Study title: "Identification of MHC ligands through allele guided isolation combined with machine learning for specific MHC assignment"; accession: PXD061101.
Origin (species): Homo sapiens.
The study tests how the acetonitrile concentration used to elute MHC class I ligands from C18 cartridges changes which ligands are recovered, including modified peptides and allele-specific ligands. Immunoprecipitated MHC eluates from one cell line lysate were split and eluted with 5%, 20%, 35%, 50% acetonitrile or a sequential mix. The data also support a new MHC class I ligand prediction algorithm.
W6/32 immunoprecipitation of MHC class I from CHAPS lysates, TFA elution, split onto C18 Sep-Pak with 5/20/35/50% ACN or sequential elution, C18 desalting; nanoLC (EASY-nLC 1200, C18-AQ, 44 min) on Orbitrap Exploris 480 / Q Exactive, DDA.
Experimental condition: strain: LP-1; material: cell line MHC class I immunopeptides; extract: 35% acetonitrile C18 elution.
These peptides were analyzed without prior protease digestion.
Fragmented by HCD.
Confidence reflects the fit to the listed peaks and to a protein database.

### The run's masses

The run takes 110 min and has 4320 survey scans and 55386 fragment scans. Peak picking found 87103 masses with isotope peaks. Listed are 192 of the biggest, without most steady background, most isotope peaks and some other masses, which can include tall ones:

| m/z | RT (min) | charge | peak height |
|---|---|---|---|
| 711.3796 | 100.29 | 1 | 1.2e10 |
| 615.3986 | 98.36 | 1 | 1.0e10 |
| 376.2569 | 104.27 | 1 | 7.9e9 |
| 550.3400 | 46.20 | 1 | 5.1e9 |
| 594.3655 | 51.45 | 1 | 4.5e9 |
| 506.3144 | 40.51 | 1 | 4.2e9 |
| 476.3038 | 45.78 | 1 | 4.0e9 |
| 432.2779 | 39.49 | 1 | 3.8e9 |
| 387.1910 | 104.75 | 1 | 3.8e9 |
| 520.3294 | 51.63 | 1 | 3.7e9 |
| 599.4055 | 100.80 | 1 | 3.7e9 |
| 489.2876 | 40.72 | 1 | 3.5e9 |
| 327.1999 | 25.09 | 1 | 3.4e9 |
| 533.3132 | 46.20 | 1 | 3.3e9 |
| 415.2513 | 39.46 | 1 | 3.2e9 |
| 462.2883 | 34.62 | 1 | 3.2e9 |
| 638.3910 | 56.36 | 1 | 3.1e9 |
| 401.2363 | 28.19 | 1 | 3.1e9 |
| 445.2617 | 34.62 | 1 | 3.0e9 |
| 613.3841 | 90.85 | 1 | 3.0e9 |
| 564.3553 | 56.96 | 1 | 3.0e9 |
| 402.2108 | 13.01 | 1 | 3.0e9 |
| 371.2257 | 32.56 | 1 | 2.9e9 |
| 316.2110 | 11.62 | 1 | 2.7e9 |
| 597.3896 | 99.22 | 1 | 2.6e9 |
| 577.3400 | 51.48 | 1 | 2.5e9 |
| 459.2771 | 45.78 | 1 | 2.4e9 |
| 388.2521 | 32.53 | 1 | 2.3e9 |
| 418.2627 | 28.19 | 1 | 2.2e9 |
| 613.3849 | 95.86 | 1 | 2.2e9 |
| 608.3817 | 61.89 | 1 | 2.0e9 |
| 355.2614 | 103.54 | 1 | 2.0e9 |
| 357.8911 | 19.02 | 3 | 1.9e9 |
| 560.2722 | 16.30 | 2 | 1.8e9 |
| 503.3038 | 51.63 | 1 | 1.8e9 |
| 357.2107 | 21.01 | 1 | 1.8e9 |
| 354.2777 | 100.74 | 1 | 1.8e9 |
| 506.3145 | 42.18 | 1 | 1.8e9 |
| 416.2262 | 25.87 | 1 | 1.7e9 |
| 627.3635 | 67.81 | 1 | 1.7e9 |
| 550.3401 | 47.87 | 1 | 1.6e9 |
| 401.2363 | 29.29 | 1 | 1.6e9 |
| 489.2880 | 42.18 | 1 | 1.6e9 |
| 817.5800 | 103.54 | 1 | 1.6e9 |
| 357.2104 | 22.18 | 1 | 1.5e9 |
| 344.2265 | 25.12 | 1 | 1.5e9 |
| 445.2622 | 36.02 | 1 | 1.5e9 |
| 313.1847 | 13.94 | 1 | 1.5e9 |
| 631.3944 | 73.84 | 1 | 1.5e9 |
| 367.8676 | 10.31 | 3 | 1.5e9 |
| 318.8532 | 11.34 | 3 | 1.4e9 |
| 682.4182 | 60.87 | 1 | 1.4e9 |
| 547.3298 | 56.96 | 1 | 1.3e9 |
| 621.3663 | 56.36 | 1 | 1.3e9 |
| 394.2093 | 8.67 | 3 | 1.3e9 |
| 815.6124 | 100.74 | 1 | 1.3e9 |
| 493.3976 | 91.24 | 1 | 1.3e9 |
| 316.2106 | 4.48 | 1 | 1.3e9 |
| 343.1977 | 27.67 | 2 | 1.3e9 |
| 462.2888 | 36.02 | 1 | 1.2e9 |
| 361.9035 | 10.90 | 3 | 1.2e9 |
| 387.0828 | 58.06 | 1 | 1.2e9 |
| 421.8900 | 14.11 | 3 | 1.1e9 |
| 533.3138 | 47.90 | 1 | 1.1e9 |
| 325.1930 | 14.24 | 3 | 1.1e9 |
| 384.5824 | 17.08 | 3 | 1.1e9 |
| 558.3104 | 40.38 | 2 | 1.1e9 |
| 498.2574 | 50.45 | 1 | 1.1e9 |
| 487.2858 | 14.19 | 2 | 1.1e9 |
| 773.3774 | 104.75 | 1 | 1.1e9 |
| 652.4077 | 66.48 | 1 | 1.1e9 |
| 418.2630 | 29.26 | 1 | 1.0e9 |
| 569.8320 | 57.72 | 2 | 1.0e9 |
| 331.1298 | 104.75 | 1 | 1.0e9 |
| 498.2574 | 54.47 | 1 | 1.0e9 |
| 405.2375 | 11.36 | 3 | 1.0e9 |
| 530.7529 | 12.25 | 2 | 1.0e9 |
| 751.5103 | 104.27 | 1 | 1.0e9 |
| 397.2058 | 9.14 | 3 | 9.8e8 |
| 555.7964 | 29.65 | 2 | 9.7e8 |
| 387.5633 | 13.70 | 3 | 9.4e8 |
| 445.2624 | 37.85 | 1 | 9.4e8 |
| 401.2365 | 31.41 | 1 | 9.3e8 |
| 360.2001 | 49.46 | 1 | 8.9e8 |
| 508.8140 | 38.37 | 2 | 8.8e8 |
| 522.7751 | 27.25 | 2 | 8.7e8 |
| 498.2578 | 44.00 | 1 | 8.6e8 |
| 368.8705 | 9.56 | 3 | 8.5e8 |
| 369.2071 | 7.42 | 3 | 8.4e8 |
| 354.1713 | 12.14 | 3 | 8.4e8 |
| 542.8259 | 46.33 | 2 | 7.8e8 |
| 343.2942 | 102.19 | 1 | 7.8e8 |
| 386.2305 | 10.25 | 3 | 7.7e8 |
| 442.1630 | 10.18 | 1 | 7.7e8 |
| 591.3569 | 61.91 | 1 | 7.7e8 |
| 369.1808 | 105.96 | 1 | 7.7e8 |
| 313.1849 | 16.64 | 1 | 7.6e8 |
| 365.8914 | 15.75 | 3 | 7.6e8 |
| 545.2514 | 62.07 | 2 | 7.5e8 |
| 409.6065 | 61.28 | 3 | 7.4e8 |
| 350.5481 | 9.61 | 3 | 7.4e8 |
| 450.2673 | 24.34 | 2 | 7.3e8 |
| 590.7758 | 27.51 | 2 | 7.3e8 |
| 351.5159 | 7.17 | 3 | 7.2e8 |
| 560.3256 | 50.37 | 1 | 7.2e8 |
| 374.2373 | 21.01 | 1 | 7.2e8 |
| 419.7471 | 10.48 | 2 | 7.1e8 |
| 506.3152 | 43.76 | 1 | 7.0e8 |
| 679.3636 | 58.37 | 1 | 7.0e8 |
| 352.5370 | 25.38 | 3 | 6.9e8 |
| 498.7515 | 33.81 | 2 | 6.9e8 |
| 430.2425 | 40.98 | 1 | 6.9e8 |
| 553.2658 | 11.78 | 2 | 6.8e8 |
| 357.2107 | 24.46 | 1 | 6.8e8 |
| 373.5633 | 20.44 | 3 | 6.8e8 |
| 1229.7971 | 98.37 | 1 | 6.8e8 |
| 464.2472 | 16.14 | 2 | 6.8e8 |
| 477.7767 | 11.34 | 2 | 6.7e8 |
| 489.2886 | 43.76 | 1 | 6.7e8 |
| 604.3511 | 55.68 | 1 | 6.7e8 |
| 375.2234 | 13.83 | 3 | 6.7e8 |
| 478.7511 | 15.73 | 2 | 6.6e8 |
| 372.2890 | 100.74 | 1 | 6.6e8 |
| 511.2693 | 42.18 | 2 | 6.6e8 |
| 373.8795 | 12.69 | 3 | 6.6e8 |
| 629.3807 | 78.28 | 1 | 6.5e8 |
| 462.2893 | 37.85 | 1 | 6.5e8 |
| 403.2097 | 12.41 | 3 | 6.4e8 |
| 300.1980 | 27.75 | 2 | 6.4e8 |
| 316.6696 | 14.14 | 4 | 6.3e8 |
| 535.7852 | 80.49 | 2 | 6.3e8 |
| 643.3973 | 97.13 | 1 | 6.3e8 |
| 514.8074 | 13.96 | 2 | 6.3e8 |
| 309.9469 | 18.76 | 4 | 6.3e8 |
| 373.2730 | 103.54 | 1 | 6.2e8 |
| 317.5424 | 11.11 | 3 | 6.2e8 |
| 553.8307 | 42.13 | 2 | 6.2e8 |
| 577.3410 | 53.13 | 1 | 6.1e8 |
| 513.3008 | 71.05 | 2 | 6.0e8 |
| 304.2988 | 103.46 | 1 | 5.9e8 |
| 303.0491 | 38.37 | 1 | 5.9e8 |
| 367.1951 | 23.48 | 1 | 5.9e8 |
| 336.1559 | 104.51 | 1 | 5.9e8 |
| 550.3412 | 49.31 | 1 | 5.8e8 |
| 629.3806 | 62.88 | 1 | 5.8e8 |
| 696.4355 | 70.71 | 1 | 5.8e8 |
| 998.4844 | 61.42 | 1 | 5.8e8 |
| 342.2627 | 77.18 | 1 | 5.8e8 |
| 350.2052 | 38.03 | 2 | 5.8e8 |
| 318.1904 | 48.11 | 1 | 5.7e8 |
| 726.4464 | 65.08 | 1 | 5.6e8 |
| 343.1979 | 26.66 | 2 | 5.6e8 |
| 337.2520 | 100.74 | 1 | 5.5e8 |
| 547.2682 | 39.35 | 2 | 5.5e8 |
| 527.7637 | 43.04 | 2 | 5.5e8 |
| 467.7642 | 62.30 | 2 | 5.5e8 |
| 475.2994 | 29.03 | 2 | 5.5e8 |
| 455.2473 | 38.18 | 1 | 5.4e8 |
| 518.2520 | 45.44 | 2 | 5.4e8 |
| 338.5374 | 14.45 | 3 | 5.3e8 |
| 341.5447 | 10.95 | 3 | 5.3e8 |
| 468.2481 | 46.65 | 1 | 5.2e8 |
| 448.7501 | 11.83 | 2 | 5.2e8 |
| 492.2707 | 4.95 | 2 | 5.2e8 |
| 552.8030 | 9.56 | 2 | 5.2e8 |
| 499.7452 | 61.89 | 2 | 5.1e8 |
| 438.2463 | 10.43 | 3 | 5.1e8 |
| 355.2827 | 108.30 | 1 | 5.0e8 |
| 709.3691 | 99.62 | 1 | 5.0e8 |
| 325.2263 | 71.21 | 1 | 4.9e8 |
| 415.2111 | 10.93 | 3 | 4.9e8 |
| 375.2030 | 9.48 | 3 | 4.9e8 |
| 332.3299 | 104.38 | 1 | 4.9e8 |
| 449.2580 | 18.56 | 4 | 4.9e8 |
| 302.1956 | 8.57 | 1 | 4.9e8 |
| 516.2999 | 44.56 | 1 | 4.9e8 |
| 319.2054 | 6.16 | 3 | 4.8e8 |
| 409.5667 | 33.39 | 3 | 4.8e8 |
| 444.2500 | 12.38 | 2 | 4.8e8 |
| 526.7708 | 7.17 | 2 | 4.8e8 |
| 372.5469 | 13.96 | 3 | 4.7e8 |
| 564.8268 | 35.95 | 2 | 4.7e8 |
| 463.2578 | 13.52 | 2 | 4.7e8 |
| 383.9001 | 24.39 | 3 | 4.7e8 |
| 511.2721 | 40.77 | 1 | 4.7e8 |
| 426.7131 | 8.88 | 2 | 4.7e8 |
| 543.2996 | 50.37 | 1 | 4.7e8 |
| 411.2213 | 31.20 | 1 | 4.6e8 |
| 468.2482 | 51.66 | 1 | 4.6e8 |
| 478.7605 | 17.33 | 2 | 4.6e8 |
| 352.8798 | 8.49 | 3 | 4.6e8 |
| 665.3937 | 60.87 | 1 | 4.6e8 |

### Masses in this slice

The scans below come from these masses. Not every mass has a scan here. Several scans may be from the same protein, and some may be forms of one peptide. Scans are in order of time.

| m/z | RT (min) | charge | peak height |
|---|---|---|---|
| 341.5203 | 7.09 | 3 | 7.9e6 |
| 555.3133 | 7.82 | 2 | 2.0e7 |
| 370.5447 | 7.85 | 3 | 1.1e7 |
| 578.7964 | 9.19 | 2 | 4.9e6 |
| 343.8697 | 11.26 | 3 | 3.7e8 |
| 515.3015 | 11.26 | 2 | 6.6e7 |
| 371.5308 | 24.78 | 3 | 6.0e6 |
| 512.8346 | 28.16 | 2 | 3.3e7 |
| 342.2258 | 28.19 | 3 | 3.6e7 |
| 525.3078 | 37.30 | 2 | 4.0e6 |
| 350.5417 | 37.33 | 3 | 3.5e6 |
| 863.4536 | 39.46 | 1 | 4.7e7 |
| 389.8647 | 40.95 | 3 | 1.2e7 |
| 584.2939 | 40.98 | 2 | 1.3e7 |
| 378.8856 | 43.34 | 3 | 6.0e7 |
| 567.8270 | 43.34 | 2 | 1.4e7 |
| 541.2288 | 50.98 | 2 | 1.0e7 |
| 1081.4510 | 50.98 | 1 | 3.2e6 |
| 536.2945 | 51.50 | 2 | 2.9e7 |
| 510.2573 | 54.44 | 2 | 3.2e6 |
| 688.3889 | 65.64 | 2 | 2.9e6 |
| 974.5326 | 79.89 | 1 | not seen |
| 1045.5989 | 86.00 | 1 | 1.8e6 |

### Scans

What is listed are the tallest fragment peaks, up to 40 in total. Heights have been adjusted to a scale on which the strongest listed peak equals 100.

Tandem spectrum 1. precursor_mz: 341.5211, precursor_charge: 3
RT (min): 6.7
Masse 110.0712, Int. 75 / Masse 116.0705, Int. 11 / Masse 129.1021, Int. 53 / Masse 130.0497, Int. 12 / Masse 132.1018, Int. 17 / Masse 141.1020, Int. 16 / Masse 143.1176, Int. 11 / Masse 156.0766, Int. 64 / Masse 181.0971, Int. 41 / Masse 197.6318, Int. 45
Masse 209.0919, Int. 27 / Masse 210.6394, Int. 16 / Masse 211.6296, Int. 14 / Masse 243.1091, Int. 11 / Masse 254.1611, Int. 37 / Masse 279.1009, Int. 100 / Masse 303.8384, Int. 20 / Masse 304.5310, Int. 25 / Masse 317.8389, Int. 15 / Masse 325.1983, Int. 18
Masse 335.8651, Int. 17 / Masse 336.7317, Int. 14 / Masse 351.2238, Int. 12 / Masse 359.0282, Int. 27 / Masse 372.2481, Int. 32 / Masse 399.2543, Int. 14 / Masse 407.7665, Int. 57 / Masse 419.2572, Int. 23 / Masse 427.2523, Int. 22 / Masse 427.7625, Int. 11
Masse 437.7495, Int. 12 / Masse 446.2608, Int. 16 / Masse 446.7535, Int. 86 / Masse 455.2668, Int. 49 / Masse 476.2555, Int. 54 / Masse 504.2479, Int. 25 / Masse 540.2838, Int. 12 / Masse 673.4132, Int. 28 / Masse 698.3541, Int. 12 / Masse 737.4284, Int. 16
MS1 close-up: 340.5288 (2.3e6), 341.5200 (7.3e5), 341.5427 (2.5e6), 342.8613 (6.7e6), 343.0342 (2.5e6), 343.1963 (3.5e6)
Fragment annotation: -
Candidate peptides: no confident match

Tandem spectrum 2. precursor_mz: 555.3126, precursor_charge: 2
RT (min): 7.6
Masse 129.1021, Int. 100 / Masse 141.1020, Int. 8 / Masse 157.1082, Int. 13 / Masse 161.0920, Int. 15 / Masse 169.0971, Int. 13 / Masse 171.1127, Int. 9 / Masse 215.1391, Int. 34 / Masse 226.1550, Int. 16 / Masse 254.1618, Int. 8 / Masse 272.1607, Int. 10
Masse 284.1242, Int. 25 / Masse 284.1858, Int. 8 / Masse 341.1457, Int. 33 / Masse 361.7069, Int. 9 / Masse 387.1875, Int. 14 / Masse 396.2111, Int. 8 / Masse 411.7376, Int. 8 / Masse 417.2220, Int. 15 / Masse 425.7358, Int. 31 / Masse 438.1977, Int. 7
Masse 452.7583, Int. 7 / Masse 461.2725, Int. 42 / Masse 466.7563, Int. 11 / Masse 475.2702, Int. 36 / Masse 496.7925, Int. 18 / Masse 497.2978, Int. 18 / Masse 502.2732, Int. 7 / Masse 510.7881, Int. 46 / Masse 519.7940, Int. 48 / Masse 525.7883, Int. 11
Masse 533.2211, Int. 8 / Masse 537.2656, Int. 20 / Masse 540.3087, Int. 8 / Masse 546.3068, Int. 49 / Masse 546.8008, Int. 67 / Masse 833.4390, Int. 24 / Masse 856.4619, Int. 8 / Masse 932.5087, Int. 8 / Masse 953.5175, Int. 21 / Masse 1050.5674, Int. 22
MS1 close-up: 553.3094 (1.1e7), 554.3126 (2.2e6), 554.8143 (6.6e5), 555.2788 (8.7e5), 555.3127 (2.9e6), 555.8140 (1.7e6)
Fragment annotation: 141.10 = internal-PA-CO | 161.09 = y2 | 169.10 = internal-PA | 171.11 = internal-VA | 254.16 = b2 | 361.71 = b7++ | 417.22 = b8-NH3++ | 425.74 = b8++ | 466.76 = b9-NH3++ | 475.27 = b9++ | 497.30 = b4 | 502.27 = b10-NH3++ | 510.79 = b10++ | 546.31 = precursor-H2O++ | 546.80 = precursor-NH3++ | 833.44 = b8-NH3 | 856.46 = y9 | 932.51 = b9-NH3 | 953.52 = y10
Candidate peptides:
1) RPRSPAGQVAA [high]
Source protein: Neuromedin-U (NMU, P48645)

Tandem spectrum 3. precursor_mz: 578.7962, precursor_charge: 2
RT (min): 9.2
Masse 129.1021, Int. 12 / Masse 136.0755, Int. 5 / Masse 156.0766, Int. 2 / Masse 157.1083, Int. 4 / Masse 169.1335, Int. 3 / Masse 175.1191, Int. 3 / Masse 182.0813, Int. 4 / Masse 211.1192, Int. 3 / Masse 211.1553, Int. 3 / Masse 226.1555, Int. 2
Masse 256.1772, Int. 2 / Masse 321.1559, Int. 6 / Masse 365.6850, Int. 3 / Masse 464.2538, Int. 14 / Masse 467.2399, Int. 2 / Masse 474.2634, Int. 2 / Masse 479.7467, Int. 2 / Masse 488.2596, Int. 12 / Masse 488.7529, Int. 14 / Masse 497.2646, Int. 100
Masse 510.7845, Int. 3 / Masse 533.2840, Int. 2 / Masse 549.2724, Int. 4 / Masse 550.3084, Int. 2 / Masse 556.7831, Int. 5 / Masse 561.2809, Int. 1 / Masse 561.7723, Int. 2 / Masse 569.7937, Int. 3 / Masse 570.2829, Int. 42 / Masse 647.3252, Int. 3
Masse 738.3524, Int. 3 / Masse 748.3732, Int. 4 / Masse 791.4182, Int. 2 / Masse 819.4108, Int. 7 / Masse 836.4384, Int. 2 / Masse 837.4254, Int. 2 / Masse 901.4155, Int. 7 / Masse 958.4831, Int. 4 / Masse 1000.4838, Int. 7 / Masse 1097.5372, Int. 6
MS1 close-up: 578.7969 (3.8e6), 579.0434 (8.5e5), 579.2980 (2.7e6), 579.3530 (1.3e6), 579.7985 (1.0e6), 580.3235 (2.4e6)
Fragment annotation: 136.08 = imm(Y) | 182.08 = y1 | 256.18 = b2 | 321.16 = y2-NH3 | 365.69 = b6-H2O++ | 479.75 = b8-NH3++ | 488.26 = b8++ | 533.28 = b4 | 569.79 = precursor-H2O++ | 570.28 = precursor-NH3++ | 647.33 = b5 | 738.35 = y6 | 748.37 = b6 | 791.42 = a7 | 819.41 = b7 | 901.42 = y7 | 958.48 = b8-NH3 | 1000.48 = y8
Candidate peptides:
1) RVYNNTARY [high]
Source protein: Ribonucleoside-diphosphate reductase large subunit (RRM1, P23921)

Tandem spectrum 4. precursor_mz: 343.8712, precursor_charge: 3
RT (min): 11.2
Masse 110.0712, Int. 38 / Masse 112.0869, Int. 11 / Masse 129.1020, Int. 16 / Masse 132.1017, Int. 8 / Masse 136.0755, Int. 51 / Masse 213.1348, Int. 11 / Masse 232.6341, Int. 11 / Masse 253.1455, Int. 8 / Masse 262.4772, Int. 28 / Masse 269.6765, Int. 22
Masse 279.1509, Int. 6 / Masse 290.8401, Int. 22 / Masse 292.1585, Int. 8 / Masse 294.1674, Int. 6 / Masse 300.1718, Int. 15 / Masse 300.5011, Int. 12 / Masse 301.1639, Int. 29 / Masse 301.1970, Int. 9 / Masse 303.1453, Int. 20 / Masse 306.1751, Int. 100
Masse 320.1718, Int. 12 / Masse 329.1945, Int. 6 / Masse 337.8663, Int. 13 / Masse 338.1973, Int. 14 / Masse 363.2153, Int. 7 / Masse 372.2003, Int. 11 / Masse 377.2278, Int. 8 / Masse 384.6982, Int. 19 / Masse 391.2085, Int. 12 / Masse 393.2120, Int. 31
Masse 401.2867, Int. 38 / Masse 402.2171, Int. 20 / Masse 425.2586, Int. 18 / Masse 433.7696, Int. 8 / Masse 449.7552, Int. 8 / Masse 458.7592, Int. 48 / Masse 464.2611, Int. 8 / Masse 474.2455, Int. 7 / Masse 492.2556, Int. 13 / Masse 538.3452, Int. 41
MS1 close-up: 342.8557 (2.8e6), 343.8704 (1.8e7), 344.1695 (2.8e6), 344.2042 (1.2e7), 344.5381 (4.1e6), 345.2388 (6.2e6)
Fragment annotation: 110.07 = imm(H) | 112.09 = imm(R-NH3) | 132.10 = y1 | 136.08 = imm(Y) | 269.68 = y4++ | 294.17 = internal-HR | 303.15 = b2-NH3 | 320.17 = b2 | 329.19 = internal-RAT | 337.87 = precursor-H2O+++ | 338.20 = precursor-NH3+++ | 363.22 = a3 | 384.70 = b6-NH3++ | 391.21 = b3 | 393.21 = b6++ | 401.29 = y3 | 425.26 = y7-NH3++ | 433.77 = y7++ | 449.76 = b7++ | 464.26 = a4 | 474.25 = b4-H2O | 492.26 = b4 | 538.35 = y4
Candidate peptides:
1) YRATHRLL [high]
Source protein: Guanine nucleotide-binding protein G(s) subunit alpha isoforms short (GNAS, P63092)

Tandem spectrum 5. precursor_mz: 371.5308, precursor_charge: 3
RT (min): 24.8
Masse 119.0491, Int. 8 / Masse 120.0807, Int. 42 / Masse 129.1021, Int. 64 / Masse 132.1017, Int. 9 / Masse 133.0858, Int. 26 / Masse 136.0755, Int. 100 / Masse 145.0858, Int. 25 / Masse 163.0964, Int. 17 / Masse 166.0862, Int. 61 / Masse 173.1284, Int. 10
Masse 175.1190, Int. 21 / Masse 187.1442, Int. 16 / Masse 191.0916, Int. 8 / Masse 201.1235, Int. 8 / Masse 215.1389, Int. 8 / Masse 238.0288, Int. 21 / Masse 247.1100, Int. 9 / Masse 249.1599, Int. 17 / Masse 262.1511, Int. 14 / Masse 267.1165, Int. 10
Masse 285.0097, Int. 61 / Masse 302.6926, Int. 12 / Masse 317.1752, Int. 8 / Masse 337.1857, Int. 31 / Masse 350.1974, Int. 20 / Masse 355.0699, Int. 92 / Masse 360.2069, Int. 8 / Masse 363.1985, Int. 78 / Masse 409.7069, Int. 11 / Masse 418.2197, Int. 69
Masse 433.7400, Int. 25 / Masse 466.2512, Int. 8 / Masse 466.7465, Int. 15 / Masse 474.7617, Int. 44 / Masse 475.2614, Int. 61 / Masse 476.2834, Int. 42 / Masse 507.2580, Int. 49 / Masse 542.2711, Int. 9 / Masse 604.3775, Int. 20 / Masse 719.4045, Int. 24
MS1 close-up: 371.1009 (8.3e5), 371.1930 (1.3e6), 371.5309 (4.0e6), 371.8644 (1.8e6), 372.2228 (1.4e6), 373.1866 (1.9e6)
Fragment annotation: 120.08 = imm(F) | 175.12 = y1 | 247.11 = b2 | 262.15 = y2 | 302.69 = y5++ | 350.20 = precursor-CH4SO+++ | 360.21 = y6++ | 363.20 = y3 | 433.74 = y7++ | 475.26 = y8-CH4SO++ | 476.28 = y4 | 507.26 = y8++ | 604.38 = y5 | 719.40 = y6
Candidate peptides:
1) VM(+15.99)FDKITSR [high]
Source protein: Ribonucleoside-diphosphate reductase large subunit (RRM1, P23921)

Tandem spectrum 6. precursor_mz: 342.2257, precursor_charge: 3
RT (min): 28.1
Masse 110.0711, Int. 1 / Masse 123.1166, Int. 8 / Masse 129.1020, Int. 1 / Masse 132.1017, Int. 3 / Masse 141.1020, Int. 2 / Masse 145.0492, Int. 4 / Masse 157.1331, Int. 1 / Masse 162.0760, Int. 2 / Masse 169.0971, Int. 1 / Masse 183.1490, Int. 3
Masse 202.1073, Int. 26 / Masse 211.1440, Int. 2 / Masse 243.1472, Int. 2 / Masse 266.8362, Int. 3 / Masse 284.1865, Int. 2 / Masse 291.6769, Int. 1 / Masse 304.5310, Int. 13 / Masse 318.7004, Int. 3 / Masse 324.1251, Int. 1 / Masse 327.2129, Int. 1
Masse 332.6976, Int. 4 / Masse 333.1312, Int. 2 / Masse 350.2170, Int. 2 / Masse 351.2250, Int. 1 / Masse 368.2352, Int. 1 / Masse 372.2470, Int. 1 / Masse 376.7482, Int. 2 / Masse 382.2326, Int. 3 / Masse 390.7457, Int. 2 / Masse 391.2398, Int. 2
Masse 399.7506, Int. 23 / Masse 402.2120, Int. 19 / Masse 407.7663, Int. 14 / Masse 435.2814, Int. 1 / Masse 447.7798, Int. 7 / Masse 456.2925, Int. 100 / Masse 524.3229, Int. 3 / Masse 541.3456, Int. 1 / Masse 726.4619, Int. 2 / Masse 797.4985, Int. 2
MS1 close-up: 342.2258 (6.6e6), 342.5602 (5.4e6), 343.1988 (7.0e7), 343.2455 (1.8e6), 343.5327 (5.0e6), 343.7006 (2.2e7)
Fragment annotation: 132.10 = y1 | 141.10 = internal-PA-CO | 169.10 = internal-PA | 183.15 = a2 | 211.14 = b2 | 304.53 = y8+++ | 372.25 = y6++ | 407.77 = y7++ | 447.78 = y8-NH3++ | 456.29 = y8++ | 726.46 = y6-NH3 | 797.50 = y7-NH3
Candidate peptides:
1) IPATRRVVL [high]
Source protein: Eukaryotic translation initiation factor 4E-binding protein 1 (EIF4EBP1, Q13541)

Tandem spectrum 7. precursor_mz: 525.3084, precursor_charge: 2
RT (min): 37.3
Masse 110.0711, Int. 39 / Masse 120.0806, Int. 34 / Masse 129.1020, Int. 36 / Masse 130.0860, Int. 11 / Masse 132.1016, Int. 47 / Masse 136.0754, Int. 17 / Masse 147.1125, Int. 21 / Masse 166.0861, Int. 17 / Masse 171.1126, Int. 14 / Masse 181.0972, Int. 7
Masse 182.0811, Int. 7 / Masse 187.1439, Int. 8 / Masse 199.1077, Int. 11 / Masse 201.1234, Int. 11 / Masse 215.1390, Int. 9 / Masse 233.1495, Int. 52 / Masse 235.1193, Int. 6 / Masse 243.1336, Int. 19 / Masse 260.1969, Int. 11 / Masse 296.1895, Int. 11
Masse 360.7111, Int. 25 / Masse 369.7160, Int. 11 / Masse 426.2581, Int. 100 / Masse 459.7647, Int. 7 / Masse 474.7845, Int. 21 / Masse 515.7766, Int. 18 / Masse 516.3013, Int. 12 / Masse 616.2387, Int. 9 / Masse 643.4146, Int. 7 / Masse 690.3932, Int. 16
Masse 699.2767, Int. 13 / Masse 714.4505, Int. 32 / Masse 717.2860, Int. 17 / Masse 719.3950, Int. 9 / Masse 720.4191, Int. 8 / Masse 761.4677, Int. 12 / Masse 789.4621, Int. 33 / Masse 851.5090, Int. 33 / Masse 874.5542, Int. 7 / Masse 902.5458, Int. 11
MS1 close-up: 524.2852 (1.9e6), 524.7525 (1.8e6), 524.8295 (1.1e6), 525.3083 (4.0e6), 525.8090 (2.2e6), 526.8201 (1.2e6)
Fragment annotation: 110.07 = imm(H) | 132.10 = y1 | 171.11 = a2 | 181.10 = b2-H2O | 199.11 = b2 | 235.12 = internal-PH | 243.13 = y2-H2O | 426.26 = y7++ | 459.76 = b8++ | 474.78 = y8++ | 516.30 = precursor-H2O++ | 643.41 = y5 | 714.45 = y6 | 851.51 = y7
Candidate peptides:
1) TPHARIIEL [high]
Source protein: Amyloid-beta A4 precursor protein-binding family A member 3 (APBA3, O96018)

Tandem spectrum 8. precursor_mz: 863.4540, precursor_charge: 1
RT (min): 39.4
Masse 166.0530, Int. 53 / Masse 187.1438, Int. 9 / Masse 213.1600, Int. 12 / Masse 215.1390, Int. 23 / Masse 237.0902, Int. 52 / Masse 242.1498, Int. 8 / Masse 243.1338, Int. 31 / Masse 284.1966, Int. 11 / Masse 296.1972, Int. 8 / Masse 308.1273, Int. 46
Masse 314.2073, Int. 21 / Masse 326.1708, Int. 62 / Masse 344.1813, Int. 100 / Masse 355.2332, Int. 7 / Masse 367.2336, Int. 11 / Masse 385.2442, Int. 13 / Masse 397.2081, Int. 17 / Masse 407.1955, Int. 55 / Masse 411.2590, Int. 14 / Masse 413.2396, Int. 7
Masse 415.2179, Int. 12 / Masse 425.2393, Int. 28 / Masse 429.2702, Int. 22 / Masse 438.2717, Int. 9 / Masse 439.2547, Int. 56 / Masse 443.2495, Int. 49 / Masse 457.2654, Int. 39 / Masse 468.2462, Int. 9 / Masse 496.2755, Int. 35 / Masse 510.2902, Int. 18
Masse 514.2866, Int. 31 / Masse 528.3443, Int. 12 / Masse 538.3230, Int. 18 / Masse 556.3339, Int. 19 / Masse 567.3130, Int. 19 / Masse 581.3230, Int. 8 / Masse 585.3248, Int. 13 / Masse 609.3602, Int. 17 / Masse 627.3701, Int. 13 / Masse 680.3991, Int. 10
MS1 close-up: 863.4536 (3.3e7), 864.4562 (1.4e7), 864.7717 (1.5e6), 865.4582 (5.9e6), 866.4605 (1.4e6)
Fragment annotation: 166.05 = y1 | 213.16 = internal-IV | 215.14 = a2 | 237.09 = y2 | 242.15 = internal-VAA | 243.13 = b2 | 284.20 = internal-IVA | 296.20 = internal-TIV-H2O | 308.13 = y3 | 314.21 = internal-TIV | 344.18 = b3 | 355.23 = internal-IVAA | 385.24 = internal-TIVA | 407.20 = y4 | 429.27 = a4 | 439.25 = b4-H2O | 443.25 = internal-ETIV | 457.27 = b4 | 538.32 = b5-H2O | 556.33 = b5 | 609.36 = b6-H2O | 627.37 = b6 | 680.40 = b7-H2O
Candidate peptides:
1) IETIVAAM(+15.99) [high]
Source protein: Guanine nucleotide-binding protein G(s) subunit alpha isoforms short (GNAS, P63092)

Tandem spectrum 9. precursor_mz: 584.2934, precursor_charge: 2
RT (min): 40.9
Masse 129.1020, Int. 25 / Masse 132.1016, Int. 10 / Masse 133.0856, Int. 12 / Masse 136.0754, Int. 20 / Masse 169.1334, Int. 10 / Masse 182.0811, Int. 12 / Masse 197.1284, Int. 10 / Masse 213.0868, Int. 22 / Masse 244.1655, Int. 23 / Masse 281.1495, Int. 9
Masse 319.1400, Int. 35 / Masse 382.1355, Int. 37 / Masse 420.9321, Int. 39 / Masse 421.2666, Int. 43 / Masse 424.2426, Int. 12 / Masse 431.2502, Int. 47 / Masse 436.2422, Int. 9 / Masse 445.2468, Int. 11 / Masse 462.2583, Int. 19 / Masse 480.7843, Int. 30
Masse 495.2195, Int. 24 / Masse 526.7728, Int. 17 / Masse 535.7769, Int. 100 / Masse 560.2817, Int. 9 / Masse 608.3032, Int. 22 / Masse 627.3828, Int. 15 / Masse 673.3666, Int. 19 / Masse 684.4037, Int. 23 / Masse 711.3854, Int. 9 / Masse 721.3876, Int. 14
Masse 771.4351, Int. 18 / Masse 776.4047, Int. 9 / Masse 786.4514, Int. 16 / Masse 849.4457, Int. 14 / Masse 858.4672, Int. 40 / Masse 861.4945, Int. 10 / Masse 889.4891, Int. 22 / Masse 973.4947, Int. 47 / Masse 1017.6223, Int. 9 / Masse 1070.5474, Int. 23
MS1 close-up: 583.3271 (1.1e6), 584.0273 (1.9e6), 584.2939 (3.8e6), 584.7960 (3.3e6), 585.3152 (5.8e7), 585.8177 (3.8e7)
Fragment annotation: 136.08 = imm(Y) | 182.08 = y1 | 319.14 = y2 | 382.14 = b3 | 462.26 = y7++ | 495.22 = b4 | 560.28 = y4 | 608.30 = b5 | 673.37 = y5 | 721.39 = b6 | 786.45 = y6 | 849.45 = b7
Candidate peptides:
1) DEHLLIQHY [high]
Source protein: Dystrophin (DMD, P11532)

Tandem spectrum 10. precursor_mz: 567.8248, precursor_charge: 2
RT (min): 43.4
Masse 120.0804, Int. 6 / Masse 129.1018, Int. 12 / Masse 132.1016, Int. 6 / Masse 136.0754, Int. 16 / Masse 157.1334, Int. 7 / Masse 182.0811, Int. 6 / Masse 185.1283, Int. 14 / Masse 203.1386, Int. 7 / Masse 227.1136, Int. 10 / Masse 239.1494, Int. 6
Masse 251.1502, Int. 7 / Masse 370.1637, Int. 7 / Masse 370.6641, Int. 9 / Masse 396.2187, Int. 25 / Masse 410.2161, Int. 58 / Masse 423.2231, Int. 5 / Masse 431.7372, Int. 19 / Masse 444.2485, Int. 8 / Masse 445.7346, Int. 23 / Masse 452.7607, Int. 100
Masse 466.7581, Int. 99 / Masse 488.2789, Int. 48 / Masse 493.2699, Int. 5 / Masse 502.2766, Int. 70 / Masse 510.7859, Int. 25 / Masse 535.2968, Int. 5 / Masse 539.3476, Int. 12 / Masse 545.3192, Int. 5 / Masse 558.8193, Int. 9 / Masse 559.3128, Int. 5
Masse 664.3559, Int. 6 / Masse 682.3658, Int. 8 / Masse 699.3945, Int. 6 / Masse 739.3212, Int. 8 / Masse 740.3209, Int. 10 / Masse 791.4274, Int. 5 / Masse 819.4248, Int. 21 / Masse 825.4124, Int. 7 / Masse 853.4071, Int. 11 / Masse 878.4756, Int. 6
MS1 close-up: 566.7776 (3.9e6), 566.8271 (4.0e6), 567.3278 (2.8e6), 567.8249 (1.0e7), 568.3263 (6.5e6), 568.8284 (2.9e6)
Fragment annotation: 120.08 = imm(F) | 132.10 = y1 | 136.08 = imm(Y) | 185.13 = y2-H2O | 203.14 = y2 | 227.11 = b2-NH3 | 251.15 = internal-HL | 410.22 = b6++ | 466.76 = b7++ | 493.27 = b8-H2O++ | 502.28 = b8++ | 535.30 = b4 | 558.82 = precursor-H2O++ | 559.31 = precursor-NH3++ | 664.36 = b5-H2O | 682.37 = b5 | 791.43 = a6 | 819.42 = b6
Candidate peptides:
1) SRYKFHLAL [high]
Source protein: GDP-fucose protein O-fucosyltransferase 4 (FUT11, Q495W5)

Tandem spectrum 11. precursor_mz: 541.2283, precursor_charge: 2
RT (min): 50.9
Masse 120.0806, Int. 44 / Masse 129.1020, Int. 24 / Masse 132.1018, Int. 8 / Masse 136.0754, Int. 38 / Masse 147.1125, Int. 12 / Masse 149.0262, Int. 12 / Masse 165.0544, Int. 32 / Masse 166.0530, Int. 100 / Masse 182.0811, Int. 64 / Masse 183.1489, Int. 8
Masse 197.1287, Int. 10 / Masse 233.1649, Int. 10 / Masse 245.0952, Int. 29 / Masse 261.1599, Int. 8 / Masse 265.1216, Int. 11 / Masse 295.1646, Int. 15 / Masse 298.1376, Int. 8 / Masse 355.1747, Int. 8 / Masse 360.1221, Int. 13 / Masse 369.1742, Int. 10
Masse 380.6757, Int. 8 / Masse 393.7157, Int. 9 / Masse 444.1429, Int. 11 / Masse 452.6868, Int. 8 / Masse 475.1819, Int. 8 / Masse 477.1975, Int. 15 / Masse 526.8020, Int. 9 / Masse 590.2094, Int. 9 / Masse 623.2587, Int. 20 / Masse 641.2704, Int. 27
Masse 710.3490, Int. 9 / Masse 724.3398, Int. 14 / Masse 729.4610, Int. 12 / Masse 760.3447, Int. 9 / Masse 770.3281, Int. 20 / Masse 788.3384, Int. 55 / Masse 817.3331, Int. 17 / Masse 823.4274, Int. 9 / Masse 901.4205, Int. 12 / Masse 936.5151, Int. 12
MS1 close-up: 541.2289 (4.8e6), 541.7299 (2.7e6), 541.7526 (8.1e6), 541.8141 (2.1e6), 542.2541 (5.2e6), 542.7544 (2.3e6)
Fragment annotation: 120.08 = imm(F) | 166.05 = y1 | 183.15 = a2 | 265.12 = y2 | 475.18 = internal-PFDD | 590.21 = internal-PFDDD | 817.33 = b7
Candidate peptides:
1) LPFDDDNVM(+15.99) [fairly high]
Source protein: Maternal embryonic leucine zipper kinase (MELK, Q14680)

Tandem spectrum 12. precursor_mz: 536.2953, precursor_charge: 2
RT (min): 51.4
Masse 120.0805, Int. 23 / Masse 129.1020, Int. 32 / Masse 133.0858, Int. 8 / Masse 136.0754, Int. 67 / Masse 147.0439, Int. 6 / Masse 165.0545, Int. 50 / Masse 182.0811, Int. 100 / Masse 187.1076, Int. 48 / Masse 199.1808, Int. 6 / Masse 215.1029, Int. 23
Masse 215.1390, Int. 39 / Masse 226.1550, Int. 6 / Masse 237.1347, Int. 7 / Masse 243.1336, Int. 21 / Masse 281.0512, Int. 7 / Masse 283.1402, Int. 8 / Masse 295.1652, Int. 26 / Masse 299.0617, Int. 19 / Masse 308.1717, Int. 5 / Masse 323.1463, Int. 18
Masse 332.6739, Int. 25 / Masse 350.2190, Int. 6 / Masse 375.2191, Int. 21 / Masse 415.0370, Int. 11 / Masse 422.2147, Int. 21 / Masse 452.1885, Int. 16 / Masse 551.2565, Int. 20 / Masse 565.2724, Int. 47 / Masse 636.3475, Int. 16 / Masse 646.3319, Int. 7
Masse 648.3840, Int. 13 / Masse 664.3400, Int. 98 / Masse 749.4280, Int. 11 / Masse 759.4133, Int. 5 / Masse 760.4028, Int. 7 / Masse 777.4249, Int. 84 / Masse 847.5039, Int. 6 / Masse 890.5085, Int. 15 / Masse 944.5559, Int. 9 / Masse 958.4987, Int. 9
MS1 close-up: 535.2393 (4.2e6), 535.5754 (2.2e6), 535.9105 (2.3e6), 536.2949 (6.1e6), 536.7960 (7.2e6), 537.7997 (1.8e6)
Fragment annotation: 136.08 = imm(Y) | 182.08 = y1 | 215.14 = a2 | 237.13 = internal-HV | 243.13 = b2 | 283.14 = b5++ | 295.17 = y2 | 308.17 = internal-AHV | 323.15 = internal-NAH | 332.67 = b6++ | 350.22 = internal-HVL | 422.21 = internal-NAHV | 452.19 = internal-ENAH | 565.27 = b5 | 636.35 = a6 | 646.33 = b6-H2O | 664.34 = b6 | 749.43 = a7 | 759.41 = b7-H2O | 760.40 = b7-NH3 | 777.42 = b7 | 890.51 = b8 | 958.50 = y8
Candidate peptides:
1) IENAHVLLY [high]
Source protein: Iron-responsive element-binding protein 2 (IREB2, P48200)

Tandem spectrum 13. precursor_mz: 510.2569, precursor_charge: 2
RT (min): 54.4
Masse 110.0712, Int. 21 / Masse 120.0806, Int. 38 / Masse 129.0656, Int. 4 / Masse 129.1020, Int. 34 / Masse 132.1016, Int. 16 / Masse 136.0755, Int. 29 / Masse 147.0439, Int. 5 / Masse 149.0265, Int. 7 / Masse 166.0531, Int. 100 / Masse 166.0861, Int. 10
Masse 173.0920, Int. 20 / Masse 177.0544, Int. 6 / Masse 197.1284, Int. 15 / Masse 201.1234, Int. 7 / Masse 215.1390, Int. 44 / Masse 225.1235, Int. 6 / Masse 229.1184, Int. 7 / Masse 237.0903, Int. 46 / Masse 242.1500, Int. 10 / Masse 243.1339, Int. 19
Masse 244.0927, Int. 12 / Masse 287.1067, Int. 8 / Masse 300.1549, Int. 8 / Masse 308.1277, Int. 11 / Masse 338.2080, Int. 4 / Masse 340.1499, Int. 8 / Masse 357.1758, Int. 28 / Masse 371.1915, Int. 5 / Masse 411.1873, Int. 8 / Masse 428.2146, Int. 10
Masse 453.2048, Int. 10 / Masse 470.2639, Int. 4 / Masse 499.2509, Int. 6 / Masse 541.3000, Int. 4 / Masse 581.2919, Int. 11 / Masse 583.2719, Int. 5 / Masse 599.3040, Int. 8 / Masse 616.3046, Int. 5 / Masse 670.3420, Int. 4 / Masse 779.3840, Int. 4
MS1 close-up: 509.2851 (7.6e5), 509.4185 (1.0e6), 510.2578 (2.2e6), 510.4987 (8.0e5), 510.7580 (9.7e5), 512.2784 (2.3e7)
Fragment annotation: 166.05 = y1 | 173.09 = y2-CH4SO | 201.12 = internal-DL-CO | 215.14 = a2 | 225.12 = b2-H2O | 229.12 = internal-DL | 237.09 = y2 | 242.15 = internal-IQ | 243.13 = b2 | 244.09 = internal-QD | 300.15 = internal-DLA | 308.13 = y3 | 338.21 = b3-H2O | 357.18 = internal-IQD | 371.19 = internal-DLAA | 428.21 = internal-QDLA | 470.26 = internal-IIQD | 581.29 = b5-H2O | 599.30 = b5
Candidate peptides:
1) EIIQDLAAM(+15.99) [high]
Source protein: Protein argonaute-2 (AGO2, Q9UKV8)

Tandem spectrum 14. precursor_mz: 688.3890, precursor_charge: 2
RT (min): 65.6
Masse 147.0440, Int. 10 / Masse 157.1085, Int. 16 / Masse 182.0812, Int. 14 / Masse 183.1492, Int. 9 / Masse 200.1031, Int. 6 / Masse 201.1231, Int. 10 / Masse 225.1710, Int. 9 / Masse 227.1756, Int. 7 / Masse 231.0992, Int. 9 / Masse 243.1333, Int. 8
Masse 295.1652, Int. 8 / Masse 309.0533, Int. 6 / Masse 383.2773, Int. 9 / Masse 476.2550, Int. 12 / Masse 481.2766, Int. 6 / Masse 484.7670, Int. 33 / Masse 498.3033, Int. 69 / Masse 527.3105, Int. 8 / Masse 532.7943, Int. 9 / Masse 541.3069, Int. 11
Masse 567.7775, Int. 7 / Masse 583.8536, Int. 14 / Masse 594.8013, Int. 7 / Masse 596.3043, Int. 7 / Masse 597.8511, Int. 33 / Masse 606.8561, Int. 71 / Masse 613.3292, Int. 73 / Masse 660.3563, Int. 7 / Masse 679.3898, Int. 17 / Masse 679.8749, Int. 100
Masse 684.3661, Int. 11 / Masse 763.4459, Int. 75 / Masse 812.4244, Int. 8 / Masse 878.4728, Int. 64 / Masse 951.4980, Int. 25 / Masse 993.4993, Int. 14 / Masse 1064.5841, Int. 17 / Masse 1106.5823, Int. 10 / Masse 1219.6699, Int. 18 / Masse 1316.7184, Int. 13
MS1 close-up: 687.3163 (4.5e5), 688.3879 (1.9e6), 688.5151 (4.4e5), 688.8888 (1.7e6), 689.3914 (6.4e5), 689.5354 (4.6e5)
Fragment annotation: 182.08 = y1 | 200.10 = internal-AQ | 227.18 = internal-LL | 295.17 = y2 | 383.28 = b3 | 476.26 = b8-NH3++ | 481.28 = b4-NH3 | 484.77 = b8++ | 498.30 = b4 | 532.79 = b9-NH3++ | 541.31 = b9++ | 596.30 = b5-NH3 | 597.85 = b10++ | 613.33 = b5 | 679.87 = precursor-NH3++ | 684.37 = b6 | 763.45 = y6 | 812.42 = b7 | 878.47 = y7 | 951.50 = b8-NH3 | 993.50 = y8 | 1064.58 = b9-NH3 | 1106.58 = y9 | 1219.67 = y10
Candidate peptides:
1) RLLDDAQRLLY [high]
Source protein: Zinc finger protein 419 (ZNF419, Q96HQ0) (or a close relative)

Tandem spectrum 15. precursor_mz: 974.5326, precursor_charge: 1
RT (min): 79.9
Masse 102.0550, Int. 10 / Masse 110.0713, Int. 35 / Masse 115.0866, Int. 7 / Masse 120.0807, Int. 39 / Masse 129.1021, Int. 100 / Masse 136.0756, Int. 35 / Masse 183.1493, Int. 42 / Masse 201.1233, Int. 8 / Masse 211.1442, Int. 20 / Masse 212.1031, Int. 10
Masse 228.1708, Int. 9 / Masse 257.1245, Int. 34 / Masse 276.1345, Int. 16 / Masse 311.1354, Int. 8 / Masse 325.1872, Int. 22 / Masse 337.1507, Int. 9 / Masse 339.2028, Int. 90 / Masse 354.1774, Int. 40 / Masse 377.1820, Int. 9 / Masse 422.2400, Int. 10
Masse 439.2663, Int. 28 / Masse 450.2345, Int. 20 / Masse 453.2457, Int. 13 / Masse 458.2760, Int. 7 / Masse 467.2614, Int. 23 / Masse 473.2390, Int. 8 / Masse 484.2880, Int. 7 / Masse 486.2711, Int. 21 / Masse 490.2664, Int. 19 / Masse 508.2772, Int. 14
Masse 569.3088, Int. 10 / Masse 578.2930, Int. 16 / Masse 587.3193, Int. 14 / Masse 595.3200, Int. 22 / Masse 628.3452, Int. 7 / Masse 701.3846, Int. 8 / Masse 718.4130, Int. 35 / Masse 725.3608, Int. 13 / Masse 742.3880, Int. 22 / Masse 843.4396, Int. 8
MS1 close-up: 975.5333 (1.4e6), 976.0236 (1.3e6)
Fragment annotation: 115.09 = a2 | 120.08 = imm(F) | 257.12 = b3 | 325.19 = internal-NPI | 337.15 = b4-NH3 | 339.20 = internal-PIQ | 354.18 = b4 | 377.18 = internal-QFT | 439.27 = a5 | 450.23 = b5-NH3 | 453.25 = internal-NPIQ | 467.26 = b5 | 486.27 = internal-PIQF | 490.27 = y4-H2O | 508.28 = y4 | 578.29 = b6-NH3 | 587.32 = internal-PIQFT | 595.32 = b6 | 701.38 = y6-NH3 | 718.41 = y6 | 725.36 = b7-NH3 | 742.39 = b7 | 843.44 = b8
Candidate peptides:
1) AANPIQFTL [high]
Source protein: Ribonucleoside-diphosphate reductase large subunit (RRM1, P23921)

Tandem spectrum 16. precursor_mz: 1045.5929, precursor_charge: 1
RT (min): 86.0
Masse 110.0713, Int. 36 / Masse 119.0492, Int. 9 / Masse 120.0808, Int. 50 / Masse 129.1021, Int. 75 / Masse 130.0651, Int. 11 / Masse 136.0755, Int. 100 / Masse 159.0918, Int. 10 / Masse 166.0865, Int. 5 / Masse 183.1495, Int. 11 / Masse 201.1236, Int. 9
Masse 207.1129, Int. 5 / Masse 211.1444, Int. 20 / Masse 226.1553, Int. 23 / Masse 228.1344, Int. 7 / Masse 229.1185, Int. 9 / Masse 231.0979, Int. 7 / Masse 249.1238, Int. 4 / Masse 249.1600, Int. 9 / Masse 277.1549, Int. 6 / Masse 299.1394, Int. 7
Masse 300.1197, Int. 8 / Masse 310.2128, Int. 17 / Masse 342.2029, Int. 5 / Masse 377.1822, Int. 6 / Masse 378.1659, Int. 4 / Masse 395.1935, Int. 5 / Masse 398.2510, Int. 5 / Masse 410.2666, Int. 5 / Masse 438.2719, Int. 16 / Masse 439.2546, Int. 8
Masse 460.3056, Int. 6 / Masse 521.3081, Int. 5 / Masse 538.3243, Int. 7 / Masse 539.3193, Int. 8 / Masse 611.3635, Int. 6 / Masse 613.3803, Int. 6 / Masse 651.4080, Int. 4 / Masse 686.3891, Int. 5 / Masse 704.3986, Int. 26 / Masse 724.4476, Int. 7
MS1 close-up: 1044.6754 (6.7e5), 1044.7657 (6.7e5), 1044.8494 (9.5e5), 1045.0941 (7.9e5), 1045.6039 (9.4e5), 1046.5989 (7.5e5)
Fragment annotation: 120.08 = imm(F) | 166.09 = y1 | 201.12 = a2 | 229.12 = b2 | 249.12 = y2-H2O | 310.21 = internal-VIP | 342.20 = b3 | 377.18 = y3-H2O | 395.19 = y3 | 438.27 = internal-PLVQ | 439.25 = b4 | 539.32 = internal-PLVQT | 651.41 = b6 | 686.39 = y6-H2O | 704.40 = y6
Candidate peptides:
1) EVIPLVQTF [high]
Source protein: Hexosaminidase D (HEXD, Q8WVB3)

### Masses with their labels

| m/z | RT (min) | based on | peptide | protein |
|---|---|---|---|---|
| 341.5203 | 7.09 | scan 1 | not assigned | - |
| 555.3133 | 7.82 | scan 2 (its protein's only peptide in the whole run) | RPRSPAGQVAA | NMU (rests on one peptide) |
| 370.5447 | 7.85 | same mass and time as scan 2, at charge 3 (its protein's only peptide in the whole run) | RPRSPAGQVAA | NMU (rests on one peptide) |
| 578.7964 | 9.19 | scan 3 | RVYNNTARY | RRM1 |
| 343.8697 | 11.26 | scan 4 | YRATHRLL | GNAS |
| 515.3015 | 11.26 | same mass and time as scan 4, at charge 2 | YRATHRLL | GNAS |
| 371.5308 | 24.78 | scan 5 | VM(+15.99)FDKITSR | RRM1 |
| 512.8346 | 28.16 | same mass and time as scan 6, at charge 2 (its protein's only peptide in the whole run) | IPATRRVVL | EIF4EBP1 (rests on one peptide) |
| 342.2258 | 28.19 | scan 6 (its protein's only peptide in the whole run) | IPATRRVVL | EIF4EBP1 (rests on one peptide) |
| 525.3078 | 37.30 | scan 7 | TPHARIIEL | APBA3 |
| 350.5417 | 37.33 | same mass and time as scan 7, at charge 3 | TPHARIIEL | APBA3 |
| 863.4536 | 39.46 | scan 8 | IETIVAAM(+15.99) | GNAS |
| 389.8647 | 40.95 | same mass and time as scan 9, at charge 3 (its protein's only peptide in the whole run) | DEHLLIQHY | DMD (rests on one peptide) |
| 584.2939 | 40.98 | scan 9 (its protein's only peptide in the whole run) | DEHLLIQHY | DMD (rests on one peptide) |
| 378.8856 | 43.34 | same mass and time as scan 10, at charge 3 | SRYKFHLAL | FUT11 |
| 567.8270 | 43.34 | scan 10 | SRYKFHLAL | FUT11 |
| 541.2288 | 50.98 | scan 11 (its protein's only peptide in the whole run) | LPFDDDNVM(+15.99) | MELK (rests on one peptide) |
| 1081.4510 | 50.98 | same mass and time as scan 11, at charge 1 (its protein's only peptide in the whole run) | LPFDDDNVM(+15.99) | MELK (rests on one peptide) |
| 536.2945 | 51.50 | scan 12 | IENAHVLLY | IREB2 |
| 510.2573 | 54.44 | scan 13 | EIIQDLAAM(+15.99) | AGO2 |
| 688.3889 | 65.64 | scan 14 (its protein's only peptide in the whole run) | RLLDDAQRLLY | ZNF419 (or a close relative) (rests on one peptide) |
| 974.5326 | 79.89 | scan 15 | AANPIQFTL | RRM1 |
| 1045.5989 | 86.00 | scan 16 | EVIPLVQTF | HEXD |

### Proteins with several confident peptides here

- Scans 3, 5 and 15: 3 peptides of Ribonucleoside-diphosphate reductase large subunit (RRM1, P23921). These scans cover residues 13-21, 277-285 and 744-752 of its 792 residues.
- Scans 4 and 8: 2 peptides of Guanine nucleotide-binding protein G(s) subunit alpha isoforms short (GNAS, P63092). These scans cover residues 37-44 and 103-110 of its 394 residues.